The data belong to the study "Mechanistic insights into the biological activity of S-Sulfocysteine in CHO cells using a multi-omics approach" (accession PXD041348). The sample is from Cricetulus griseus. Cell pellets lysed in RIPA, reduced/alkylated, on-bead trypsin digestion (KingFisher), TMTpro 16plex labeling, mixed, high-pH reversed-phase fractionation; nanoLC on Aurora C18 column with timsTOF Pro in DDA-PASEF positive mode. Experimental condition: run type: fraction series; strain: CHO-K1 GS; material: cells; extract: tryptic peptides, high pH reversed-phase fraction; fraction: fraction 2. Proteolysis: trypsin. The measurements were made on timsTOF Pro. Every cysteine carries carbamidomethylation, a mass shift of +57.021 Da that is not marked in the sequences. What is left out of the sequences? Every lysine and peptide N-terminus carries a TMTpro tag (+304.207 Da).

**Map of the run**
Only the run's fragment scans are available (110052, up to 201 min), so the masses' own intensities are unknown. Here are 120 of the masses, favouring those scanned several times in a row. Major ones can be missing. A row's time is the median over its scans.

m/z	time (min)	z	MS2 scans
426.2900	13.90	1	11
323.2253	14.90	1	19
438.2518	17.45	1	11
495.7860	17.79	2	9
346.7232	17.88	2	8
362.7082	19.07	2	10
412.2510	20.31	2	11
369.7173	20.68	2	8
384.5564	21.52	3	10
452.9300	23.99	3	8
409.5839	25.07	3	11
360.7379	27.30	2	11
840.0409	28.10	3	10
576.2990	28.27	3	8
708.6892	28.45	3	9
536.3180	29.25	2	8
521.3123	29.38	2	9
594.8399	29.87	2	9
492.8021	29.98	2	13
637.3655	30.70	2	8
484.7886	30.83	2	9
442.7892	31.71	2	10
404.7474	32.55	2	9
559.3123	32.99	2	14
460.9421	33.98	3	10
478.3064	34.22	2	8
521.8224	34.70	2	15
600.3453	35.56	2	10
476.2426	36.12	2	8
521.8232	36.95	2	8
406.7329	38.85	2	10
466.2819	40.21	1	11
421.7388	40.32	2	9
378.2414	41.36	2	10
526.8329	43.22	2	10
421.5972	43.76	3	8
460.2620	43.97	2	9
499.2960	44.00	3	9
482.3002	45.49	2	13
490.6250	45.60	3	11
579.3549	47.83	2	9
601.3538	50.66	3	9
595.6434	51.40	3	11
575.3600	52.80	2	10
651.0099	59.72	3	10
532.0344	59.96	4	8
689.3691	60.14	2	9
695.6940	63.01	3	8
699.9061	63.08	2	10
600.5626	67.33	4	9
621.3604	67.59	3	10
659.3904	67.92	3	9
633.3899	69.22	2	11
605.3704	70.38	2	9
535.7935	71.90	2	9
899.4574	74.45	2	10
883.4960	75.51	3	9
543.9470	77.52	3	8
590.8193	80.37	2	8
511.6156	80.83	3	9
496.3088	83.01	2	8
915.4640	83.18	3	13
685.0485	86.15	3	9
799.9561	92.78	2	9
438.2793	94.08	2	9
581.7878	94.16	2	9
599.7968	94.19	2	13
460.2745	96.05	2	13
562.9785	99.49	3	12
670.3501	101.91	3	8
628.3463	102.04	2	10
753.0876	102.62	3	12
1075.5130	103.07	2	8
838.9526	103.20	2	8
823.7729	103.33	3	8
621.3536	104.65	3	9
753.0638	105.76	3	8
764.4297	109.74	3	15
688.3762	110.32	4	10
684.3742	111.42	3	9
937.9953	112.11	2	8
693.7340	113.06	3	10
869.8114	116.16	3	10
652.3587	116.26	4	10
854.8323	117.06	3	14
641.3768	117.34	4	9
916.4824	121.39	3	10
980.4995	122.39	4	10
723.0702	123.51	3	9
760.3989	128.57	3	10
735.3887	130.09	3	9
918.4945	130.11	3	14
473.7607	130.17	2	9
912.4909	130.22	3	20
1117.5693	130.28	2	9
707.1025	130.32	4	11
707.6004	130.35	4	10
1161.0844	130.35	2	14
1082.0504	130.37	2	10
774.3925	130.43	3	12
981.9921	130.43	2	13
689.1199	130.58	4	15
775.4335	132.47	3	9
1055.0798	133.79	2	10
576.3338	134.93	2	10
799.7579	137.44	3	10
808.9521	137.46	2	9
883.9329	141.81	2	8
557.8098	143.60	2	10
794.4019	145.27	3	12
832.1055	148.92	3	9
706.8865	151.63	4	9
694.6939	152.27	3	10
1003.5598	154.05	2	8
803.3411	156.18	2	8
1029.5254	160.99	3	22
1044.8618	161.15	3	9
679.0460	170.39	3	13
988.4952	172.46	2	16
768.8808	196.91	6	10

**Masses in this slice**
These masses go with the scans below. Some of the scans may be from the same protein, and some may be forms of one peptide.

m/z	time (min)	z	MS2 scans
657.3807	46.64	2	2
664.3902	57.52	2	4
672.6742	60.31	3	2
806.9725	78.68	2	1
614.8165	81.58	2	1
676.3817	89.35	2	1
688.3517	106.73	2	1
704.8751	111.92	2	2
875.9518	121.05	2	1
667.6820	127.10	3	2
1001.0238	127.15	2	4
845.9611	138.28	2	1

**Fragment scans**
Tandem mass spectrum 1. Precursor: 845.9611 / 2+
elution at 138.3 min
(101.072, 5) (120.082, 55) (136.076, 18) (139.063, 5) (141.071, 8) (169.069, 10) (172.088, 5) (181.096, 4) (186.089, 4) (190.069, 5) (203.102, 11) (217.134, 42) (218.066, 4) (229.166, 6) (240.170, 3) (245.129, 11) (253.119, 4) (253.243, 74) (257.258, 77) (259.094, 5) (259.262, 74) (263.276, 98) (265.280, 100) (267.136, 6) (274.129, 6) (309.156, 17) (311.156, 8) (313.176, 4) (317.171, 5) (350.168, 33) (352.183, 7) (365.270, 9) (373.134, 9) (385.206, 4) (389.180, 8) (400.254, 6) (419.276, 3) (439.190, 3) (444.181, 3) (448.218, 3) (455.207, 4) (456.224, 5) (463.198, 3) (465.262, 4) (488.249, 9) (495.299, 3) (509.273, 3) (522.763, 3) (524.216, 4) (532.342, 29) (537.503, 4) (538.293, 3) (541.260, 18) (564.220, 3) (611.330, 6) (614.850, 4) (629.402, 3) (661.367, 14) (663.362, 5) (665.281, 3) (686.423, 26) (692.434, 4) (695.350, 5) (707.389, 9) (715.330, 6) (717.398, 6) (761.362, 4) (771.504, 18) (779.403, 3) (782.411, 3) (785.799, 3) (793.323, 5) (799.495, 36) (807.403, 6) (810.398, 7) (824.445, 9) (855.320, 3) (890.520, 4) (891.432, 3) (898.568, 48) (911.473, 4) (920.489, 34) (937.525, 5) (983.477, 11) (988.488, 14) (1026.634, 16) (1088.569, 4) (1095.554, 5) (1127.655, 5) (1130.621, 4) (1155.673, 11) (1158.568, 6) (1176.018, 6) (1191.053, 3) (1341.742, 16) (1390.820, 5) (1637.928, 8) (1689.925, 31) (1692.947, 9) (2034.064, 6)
Peak annotations: 101.07 is imm(Q), 120.08 is imm(F), 253.12 is y2, 350.17 is y3, 532.34 is b2, 629.40 is b3, 665.28 is y6, 686.42 is b4, 771.50 is a5, 793.32 is y7, 799.50 is b5, 898.57 is b6, 1026.63 is b7, 1155.67 is b8, 1341.74 is b10
Possible sequences:
* NLPGLVQEGEPFS: fairly high

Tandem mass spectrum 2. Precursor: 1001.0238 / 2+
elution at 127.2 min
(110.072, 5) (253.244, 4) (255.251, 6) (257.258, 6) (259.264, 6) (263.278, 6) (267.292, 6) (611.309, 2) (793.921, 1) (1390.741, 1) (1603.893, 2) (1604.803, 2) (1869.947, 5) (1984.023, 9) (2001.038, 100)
Peak annotations: 110.07 is imm(H), 611.31 is y5, 1390.74 is b9, 1869.95 is b13, 2001.04 is precursor
Possible sequences:
* DIQNTQCLLNVEHL: low

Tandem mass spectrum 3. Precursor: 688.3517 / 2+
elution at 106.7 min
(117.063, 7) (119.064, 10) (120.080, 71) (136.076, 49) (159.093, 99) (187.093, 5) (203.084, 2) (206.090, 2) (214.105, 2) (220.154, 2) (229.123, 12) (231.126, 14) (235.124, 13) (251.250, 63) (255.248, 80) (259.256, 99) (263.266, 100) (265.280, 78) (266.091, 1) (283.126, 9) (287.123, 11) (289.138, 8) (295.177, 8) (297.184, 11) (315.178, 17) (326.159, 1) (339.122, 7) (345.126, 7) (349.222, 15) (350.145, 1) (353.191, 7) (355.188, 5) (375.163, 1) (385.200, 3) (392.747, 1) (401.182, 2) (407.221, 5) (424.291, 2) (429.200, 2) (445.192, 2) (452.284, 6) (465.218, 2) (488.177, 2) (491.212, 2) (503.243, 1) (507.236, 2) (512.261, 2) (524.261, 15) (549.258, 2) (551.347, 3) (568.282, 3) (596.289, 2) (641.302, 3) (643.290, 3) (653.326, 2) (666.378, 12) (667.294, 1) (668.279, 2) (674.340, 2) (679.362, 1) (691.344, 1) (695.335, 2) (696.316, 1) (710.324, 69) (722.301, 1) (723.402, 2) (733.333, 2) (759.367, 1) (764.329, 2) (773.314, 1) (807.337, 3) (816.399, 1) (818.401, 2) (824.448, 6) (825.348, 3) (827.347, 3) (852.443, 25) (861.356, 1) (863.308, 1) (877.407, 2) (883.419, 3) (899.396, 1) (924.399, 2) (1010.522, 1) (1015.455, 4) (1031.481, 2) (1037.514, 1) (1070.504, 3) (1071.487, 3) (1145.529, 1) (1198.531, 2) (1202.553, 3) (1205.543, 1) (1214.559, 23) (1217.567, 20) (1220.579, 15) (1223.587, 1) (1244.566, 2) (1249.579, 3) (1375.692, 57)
Peak annotations: 120.08 is imm(F), 136.08 is imm(Y), 159.09 is imm(W), 424.29 is a1, 452.28 is b1, 488.18 is internal-DGEW, 507.24 is y3-NH3, 524.26 is y3, 551.35 is b2, 666.38 is b3, 710.32 is y5, 723.40 is b4, 807.34 is y6-H2O, 824.45 is a5, 825.35 is y6, 852.44 is b5, 1375.69 is precursor
Possible sequences:
* FVDGEWYR: fairly high

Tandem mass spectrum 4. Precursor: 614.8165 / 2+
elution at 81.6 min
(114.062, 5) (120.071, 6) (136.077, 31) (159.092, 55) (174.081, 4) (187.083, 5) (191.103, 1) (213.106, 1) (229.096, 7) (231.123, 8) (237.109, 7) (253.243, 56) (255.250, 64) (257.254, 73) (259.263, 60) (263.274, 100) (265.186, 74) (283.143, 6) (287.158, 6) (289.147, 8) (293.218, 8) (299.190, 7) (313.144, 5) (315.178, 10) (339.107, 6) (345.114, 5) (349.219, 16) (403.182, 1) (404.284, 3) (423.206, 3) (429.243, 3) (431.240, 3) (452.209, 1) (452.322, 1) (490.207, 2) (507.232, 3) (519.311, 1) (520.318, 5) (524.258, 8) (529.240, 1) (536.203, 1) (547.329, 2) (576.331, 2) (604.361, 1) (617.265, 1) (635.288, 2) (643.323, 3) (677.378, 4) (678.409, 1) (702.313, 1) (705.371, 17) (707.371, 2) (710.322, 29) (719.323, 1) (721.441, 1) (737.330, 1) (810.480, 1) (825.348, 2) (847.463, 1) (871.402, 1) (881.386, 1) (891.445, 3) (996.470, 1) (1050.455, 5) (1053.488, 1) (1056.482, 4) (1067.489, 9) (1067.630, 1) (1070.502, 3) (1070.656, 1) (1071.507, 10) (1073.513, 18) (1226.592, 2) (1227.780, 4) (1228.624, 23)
Peak annotations: 136.08 is imm(Y), 159.09 is imm(W), 404.28 is b1, 507.23 is y3-NH3, 519.31 is b2, 524.26 is y3, 576.33 is b3, 635.29 is y4-H2O, 677.38 is a4, 705.37 is b4, 710.32 is y5, 825.35 is y6, 891.45 is b5, 1228.62 is precursor
Possible sequences:
* VDGEWYR: low

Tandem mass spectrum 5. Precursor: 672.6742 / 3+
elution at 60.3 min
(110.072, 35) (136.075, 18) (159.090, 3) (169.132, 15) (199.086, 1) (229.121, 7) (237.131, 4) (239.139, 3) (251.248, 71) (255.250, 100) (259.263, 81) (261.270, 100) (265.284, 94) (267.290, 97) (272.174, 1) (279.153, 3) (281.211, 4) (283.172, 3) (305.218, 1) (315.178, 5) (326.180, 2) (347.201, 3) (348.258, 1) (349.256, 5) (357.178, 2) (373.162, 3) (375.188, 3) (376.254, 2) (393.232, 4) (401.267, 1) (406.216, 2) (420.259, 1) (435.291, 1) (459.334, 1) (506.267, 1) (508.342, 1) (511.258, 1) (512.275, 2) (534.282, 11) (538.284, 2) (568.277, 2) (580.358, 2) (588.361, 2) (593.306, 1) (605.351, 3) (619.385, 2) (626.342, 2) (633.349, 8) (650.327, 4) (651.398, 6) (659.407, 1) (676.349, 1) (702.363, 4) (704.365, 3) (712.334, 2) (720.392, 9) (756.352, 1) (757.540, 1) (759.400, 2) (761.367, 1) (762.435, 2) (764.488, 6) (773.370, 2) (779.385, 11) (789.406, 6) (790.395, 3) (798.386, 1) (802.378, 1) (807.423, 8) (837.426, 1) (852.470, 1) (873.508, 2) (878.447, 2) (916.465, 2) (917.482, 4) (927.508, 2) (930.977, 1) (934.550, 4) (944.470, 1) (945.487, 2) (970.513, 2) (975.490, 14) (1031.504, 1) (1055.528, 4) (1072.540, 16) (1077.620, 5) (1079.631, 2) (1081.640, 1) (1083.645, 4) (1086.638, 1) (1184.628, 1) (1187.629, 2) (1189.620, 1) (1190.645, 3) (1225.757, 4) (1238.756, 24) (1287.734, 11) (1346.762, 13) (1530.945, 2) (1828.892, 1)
Peak annotations: 110.07 is imm(H), 136.08 is imm(Y), 272.17 is y2, 326.18 is y3-NH3, 506.27 is y4, 534.28 is b2, 593.31 is y5, 605.35 is a3, 633.35 is b3, 650.33 is y6, 702.36 is b4-H2O, 720.39 is b4, 761.37 is y7-H2O, 789.41 is b5-H2O, 790.40 is b5-NH3, 807.42 is b5, 878.45 is y8, 944.47 is b6, 975.49 is y9, 1055.53 is y10-NH3, 1072.54 is y10
Possible sequences:
* NDVSSHPPVEGSYAPR: high

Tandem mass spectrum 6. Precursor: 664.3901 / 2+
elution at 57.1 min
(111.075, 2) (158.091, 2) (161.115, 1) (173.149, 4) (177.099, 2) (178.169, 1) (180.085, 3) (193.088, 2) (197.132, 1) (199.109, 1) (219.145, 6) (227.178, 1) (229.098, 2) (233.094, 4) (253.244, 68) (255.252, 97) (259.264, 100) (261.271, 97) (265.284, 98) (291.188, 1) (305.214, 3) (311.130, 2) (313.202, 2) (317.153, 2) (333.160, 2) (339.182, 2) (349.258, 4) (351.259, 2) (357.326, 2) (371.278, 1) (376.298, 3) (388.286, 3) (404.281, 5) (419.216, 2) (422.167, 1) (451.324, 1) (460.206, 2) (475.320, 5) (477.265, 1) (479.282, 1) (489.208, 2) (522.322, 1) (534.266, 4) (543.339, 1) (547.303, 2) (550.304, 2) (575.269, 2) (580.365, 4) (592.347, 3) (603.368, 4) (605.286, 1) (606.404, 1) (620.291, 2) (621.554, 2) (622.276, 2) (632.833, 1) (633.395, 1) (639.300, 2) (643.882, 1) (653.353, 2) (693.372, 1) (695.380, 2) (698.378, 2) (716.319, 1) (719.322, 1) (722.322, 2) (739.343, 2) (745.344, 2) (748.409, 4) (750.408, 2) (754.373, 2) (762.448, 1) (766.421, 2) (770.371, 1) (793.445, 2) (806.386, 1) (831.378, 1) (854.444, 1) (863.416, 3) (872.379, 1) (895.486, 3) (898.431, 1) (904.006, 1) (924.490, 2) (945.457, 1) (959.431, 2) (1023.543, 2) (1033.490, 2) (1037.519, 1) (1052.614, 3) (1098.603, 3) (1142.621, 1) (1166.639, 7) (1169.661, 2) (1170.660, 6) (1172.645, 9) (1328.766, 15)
Peak annotations: 305.21 is tag ion, 404.28 is b1, 451.32 is y1, 475.32 is b2, 580.37 is y2, 633.40 is b4, 695.38 is y3, 748.41 is b5, 766.42 is y4, 924.49 is y6
Possible sequences:
* VASADEK: fairly high

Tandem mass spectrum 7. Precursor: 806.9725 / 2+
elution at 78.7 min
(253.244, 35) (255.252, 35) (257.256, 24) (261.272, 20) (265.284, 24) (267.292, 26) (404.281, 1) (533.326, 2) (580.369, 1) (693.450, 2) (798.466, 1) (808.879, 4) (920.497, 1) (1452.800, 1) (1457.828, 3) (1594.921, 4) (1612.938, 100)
Peak annotations: 404.28 is b1, 533.33 is b2, 580.37 is y2, 693.45 is y3, 798.47 is precursor-NH3(2+), 920.50 is b6, 1612.94 is precursor
Possible sequences:
* VETGTQLEK: medium

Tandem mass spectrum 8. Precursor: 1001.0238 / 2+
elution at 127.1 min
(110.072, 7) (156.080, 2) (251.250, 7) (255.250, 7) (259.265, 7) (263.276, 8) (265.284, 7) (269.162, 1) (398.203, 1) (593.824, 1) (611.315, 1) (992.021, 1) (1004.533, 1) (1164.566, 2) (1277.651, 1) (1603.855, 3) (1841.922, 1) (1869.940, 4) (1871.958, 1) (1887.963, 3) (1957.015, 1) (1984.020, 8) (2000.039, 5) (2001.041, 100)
Peak annotations: 110.07 is imm(H), 269.16 is y2, 398.20 is y3, 611.32 is y5, 992.02 is precursor-H2O(2+), 1004.53 is b6, 1164.57 is b7, 1277.65 is b8, 1603.86 is b11, 1869.94 is b13, 2001.04 is precursor
Possible sequences:
* DIQNTQCLLNVEHL: fairly high

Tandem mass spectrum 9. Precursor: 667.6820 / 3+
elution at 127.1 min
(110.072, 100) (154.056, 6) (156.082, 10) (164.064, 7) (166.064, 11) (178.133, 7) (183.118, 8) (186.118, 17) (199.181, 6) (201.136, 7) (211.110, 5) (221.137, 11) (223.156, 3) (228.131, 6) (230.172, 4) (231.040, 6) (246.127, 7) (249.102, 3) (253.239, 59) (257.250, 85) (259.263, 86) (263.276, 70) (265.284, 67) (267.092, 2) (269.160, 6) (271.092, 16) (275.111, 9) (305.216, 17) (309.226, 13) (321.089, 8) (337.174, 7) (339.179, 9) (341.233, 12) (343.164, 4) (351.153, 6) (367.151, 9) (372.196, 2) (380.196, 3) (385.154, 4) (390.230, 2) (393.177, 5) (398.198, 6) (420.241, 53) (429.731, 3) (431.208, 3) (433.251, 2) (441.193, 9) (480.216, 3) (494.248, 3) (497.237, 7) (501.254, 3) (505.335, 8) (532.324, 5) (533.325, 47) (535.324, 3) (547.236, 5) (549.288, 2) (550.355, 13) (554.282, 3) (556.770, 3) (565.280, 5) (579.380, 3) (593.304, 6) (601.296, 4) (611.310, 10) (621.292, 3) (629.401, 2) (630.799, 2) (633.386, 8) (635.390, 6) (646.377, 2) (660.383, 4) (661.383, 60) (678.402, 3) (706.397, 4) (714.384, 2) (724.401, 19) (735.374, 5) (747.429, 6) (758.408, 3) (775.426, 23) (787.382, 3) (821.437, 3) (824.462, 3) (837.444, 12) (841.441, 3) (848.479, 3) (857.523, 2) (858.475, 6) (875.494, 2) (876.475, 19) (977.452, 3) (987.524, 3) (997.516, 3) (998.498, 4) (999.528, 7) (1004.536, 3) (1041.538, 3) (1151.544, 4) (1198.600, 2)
Same neutral mass as scan 8, at another charge and at about the same time. The peaks in common include that scan's b6, y2, y3 and y5.
Peak annotations: 110.07 is imm(H), 269.16 is y2, 305.22 is tag ion, 380.20 is y3-H2O, 398.20 is y3, 420.24 is b1, 480.22 is internal-NVEH, 505.34 is a2, 533.33 is b2, 554.28 is y9-H2O(2+), 593.30 is y5-H2O, 611.31 is y5, 633.39 is a3, 661.38 is b3, 706.40 is y6-H2O, 724.40 is y6, 747.43 is a4, 758.41 is b4-NH3, 775.43 is b4, 848.48 is a5, 858.48 is b5-H2O, 876.48 is b5, 997.52 is y8, 1004.54 is b6
Possible sequences:
* DIQNTQCLLNVEHL: high

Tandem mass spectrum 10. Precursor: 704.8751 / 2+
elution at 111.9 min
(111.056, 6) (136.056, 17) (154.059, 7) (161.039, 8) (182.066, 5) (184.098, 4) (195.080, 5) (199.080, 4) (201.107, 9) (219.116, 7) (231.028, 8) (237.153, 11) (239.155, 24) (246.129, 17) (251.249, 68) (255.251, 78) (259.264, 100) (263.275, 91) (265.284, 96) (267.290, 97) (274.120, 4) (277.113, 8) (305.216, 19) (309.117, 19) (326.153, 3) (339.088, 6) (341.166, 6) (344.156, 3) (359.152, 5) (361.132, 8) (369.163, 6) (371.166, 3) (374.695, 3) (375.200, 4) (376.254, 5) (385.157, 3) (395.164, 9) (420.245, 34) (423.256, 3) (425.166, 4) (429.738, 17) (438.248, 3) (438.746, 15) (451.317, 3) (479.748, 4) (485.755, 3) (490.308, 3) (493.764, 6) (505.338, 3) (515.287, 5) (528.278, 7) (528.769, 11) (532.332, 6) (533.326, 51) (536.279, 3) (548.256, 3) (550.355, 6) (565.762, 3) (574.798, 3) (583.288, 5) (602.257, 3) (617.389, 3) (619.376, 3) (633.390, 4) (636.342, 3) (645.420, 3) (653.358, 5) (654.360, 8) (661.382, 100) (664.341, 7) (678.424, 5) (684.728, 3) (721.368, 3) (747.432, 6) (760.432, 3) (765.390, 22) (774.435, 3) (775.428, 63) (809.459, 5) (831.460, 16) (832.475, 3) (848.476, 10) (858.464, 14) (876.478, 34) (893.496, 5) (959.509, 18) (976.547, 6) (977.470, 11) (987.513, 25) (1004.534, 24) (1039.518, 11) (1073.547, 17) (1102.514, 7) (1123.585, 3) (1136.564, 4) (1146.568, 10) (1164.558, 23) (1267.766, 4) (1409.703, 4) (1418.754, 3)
Against scan 9, the neutral mass is about 592.29 Da lighter. The peaks in common include that scan's b1, b2, b3, b4, b5 and b6.
Peak annotations: 305.22 is tag ion, 344.16 is internal-QNT, 420.25 is b1, 505.34 is a2, 533.33 is b2, 633.39 is a3, 661.38 is b3, 747.43 is a4, 775.43 is b4, 848.48 is a5, 858.46 is b5-H2O, 876.48 is b5, 987.51 is b6-NH3, 1004.53 is b6, 1136.56 is a7, 1146.57 is b7-H2O, 1164.56 is b7
Possible sequences:
* DIQNTQCLL: high

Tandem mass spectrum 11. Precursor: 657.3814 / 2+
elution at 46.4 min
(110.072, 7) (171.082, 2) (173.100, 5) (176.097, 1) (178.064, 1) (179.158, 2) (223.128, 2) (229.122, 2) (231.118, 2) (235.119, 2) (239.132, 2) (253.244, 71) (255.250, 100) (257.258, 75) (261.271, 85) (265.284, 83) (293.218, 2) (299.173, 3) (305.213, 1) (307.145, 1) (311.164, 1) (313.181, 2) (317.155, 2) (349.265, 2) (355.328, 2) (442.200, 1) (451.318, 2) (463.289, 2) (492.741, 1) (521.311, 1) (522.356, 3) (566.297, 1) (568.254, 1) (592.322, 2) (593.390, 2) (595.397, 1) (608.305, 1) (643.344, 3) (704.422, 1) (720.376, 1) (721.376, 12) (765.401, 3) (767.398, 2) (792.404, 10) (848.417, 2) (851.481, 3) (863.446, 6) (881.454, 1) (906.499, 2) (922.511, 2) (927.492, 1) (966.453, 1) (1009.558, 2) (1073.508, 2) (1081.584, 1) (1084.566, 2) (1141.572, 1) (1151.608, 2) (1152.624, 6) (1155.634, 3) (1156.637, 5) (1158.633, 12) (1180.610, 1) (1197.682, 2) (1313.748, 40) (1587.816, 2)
Peak annotations: 305.21 is tag ion, 451.32 is y1, 463.29 is b2, 522.36 is y2, 592.32 is b3, 593.39 is y3, 704.42 is y4-H2O, 721.38 is b4, 792.40 is b5, 851.48 is y5, 863.45 is b6, 922.51 is y6, 1313.75 is precursor
Possible sequences:
* SAEEAAK: medium

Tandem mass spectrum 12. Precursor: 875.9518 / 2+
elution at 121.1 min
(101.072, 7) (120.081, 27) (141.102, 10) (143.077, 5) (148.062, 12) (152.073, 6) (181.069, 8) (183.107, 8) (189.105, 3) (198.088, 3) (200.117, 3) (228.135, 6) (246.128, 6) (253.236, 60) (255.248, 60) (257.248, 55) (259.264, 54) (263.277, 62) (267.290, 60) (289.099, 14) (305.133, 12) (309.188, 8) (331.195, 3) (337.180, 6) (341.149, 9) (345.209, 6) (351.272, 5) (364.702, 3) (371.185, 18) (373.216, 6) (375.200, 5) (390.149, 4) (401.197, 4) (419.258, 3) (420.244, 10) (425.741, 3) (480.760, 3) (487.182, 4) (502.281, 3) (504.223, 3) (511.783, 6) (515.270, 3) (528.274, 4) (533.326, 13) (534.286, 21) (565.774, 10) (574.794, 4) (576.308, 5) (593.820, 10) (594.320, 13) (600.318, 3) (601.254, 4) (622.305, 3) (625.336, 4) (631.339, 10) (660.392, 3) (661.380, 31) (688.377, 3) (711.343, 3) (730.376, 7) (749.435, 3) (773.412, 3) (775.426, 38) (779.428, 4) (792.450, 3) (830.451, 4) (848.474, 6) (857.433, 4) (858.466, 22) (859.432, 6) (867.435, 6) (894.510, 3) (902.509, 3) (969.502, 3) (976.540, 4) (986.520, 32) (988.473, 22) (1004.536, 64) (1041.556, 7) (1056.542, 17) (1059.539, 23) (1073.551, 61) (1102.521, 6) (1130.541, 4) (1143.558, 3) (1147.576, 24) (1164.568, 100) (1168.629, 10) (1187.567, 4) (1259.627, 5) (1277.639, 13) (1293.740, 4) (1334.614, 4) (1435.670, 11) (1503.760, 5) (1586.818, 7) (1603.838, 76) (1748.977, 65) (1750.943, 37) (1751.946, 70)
Against scan 9, the neutral mass is about 250.14 Da lighter. The peaks in common include scan 9's b1, b2, b3, b4 and b6. Moved by the same mass: scan 9's y3 to 148.06 (y1 here).
Peak annotations: 101.07 is imm(Q), 148.06 is y1, 420.24 is b1, 533.33 is b2, 661.38 is b3, 775.43 is b4, 857.43 is y7-H2O, 858.47 is b5-H2O, 859.43 is b5-NH3, 867.44 is precursor-NH3(2+), 976.54 is a6, 986.52 is b6-H2O, 1004.54 is b6, 1164.57 is b7, 1259.63 is b8-H2O, 1277.64 is b8, 1586.82 is b11-NH3, 1603.84 is b11
Possible sequences:
* DIQNTQCLLNVE: high

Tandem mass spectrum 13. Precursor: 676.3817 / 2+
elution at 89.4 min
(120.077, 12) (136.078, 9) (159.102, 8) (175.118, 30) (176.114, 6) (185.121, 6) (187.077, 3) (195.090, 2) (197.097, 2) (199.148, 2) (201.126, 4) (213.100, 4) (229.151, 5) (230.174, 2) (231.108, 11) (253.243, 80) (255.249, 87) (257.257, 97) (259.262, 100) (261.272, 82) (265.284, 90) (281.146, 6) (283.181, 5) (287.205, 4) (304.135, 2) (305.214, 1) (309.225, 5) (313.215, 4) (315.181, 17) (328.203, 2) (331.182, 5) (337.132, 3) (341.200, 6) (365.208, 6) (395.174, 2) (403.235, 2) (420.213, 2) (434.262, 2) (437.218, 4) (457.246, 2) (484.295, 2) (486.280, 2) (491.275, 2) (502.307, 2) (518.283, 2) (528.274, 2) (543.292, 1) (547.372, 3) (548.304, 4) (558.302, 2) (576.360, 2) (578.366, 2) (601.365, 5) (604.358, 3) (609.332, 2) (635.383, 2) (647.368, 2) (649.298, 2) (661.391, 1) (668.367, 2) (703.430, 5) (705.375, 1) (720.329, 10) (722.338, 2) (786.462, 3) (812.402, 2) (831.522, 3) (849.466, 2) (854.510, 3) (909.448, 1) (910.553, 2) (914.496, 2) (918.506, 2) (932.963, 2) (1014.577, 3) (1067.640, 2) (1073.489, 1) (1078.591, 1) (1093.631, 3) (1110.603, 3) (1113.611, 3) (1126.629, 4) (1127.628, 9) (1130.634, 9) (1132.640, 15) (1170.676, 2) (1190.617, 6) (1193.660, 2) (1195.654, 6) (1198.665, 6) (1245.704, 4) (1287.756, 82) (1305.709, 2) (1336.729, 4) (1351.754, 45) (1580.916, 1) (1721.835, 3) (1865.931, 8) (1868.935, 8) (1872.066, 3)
Peak annotations: 175.12 is y1, 305.21 is tag ion, 403.24 is y3, 434.26 is b1, 484.30 is y4-H2O, 491.28 is b2, 502.31 is y4, 576.36 is a3, 604.36 is b3, 703.43 is b4, 786.46 is b5-CH4SO, 854.51 is y8-CH4SO, 918.51 is y8, 1014.58 is b7-CH4SO, 1078.59 is b7, 1351.75 is precursor
Possible sequences:
* EGLVM(ox)VEVR: fairly high

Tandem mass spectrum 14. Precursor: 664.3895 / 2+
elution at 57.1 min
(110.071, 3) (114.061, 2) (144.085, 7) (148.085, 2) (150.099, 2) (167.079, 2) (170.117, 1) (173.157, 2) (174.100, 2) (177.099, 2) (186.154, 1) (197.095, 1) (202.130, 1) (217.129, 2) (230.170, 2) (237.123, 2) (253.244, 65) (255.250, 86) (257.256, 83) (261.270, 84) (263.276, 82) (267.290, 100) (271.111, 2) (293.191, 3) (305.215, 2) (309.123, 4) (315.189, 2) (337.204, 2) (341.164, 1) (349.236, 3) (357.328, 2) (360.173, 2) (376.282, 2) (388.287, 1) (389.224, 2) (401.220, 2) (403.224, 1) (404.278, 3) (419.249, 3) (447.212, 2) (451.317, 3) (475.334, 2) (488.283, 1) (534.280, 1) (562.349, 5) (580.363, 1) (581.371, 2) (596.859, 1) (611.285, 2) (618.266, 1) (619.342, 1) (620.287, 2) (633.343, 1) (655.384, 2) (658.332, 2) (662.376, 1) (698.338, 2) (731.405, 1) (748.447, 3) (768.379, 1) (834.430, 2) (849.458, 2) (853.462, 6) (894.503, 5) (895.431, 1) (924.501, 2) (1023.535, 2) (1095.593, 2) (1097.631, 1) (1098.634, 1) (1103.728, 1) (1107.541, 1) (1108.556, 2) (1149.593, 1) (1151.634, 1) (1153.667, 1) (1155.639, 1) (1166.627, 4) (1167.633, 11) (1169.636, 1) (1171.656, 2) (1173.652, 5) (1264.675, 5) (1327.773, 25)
The same precursor as scan 6 and at about the same time. The peaks in common include scan 6's b1, y1, y2 and y6.
Peak annotations: 305.22 is tag ion, 376.28 is a1, 404.28 is b1, 451.32 is y1, 562.35 is b3, 580.36 is y2, 655.38 is precursor-H2O(2+), 853.46 is y5, 924.50 is y6, 1327.77 is precursor
Possible sequences:
* VASADEK: fairly high

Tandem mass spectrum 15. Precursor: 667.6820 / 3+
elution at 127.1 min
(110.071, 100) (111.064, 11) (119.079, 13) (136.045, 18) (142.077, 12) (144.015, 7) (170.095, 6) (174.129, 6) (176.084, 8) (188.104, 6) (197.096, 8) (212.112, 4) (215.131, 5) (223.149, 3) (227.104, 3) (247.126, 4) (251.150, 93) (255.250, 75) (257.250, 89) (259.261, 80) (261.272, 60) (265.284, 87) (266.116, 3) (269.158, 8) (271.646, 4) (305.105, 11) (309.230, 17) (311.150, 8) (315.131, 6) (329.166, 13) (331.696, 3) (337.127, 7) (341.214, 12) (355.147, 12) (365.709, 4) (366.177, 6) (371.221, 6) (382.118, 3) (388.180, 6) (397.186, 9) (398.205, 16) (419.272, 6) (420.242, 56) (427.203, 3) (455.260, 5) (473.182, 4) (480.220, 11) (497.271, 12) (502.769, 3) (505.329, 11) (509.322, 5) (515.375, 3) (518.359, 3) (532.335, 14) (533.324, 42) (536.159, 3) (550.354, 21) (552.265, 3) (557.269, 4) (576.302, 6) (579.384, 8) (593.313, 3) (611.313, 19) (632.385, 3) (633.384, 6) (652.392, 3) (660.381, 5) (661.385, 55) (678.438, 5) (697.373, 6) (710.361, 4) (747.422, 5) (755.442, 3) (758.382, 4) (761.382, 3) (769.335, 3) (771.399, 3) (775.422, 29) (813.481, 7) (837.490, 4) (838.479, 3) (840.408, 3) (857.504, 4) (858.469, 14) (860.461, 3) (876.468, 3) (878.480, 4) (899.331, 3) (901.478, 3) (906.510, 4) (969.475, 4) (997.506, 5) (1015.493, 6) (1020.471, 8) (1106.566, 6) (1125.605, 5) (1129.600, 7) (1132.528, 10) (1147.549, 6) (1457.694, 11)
The same precursor as scan 9 and at about the same time. Recurring here: that scan's b2, b3, b4, b5, y2, y3, y5 and y8.
Peak annotations: 110.07 is imm(H), 251.15 is y2-H2O, 269.16 is y2, 366.18 is internal-VEH, 398.21 is y3, 420.24 is b1, 480.22 is internal-NVEH, 497.27 is y4, 505.33 is a2, 533.32 is b2, 593.31 is y5-H2O, 611.31 is y5, 633.38 is a3, 661.39 is b3, 775.42 is b4, 837.49 is y7, 858.47 is b5-H2O, 876.47 is b5, 997.51 is y8, 1147.55 is b7-NH3
Possible sequences:
* DIQNTQCLLNVEHL: high

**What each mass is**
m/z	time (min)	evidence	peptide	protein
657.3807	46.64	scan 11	SAEEAAK (uncertain)	Staphylococcal nuclease domain-containing protein (G3GZ85), if the peptide is right
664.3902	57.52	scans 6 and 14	VASADEK	Taok3
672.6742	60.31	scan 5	NDVSSHPPVEGSYAPR	Staphylococcal nuclease domain-containing protein (G3GZ85)
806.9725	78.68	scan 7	VETGTQLEK (uncertain)	Staphylococcal nuclease domain-containing protein (G3GZ85), if the peptide is right
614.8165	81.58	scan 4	VDGEWYR (only a guess)	Staphylococcal nuclease domain-containing protein (G3GZ85), if the peptide is right
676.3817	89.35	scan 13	EGLVM(ox)VEVR	Staphylococcal nuclease domain-containing protein (G3GZ85)
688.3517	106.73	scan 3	FVDGEWYR	Staphylococcal nuclease domain-containing protein (G3GZ85)
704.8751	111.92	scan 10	DIQNTQCLL	Staphylococcal nuclease domain-containing protein (G3GZ85)
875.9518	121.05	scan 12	DIQNTQCLLNVE	Staphylococcal nuclease domain-containing protein (G3GZ85)
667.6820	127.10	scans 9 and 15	DIQNTQCLLNVEHL	Staphylococcal nuclease domain-containing protein (G3GZ85)
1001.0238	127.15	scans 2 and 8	DIQNTQCLLNVEHL	Staphylococcal nuclease domain-containing protein (G3GZ85)
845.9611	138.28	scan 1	NLPGLVQEGEPFS	Staphylococcal nuclease domain-containing protein (G3GZ85)

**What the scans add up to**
- Scans 1, 3, 5, 8, 9, 10, 12, 13 and 15: 7 peptides of Staphylococcal nuclease domain-containing protein (I79_003116, G3GZ85). These scans cover residues 542-554, 692-707, 716-723, 796-809 and 834-842 of its 886 residues. Scans 2, 4, 7 and 11 may belong here too.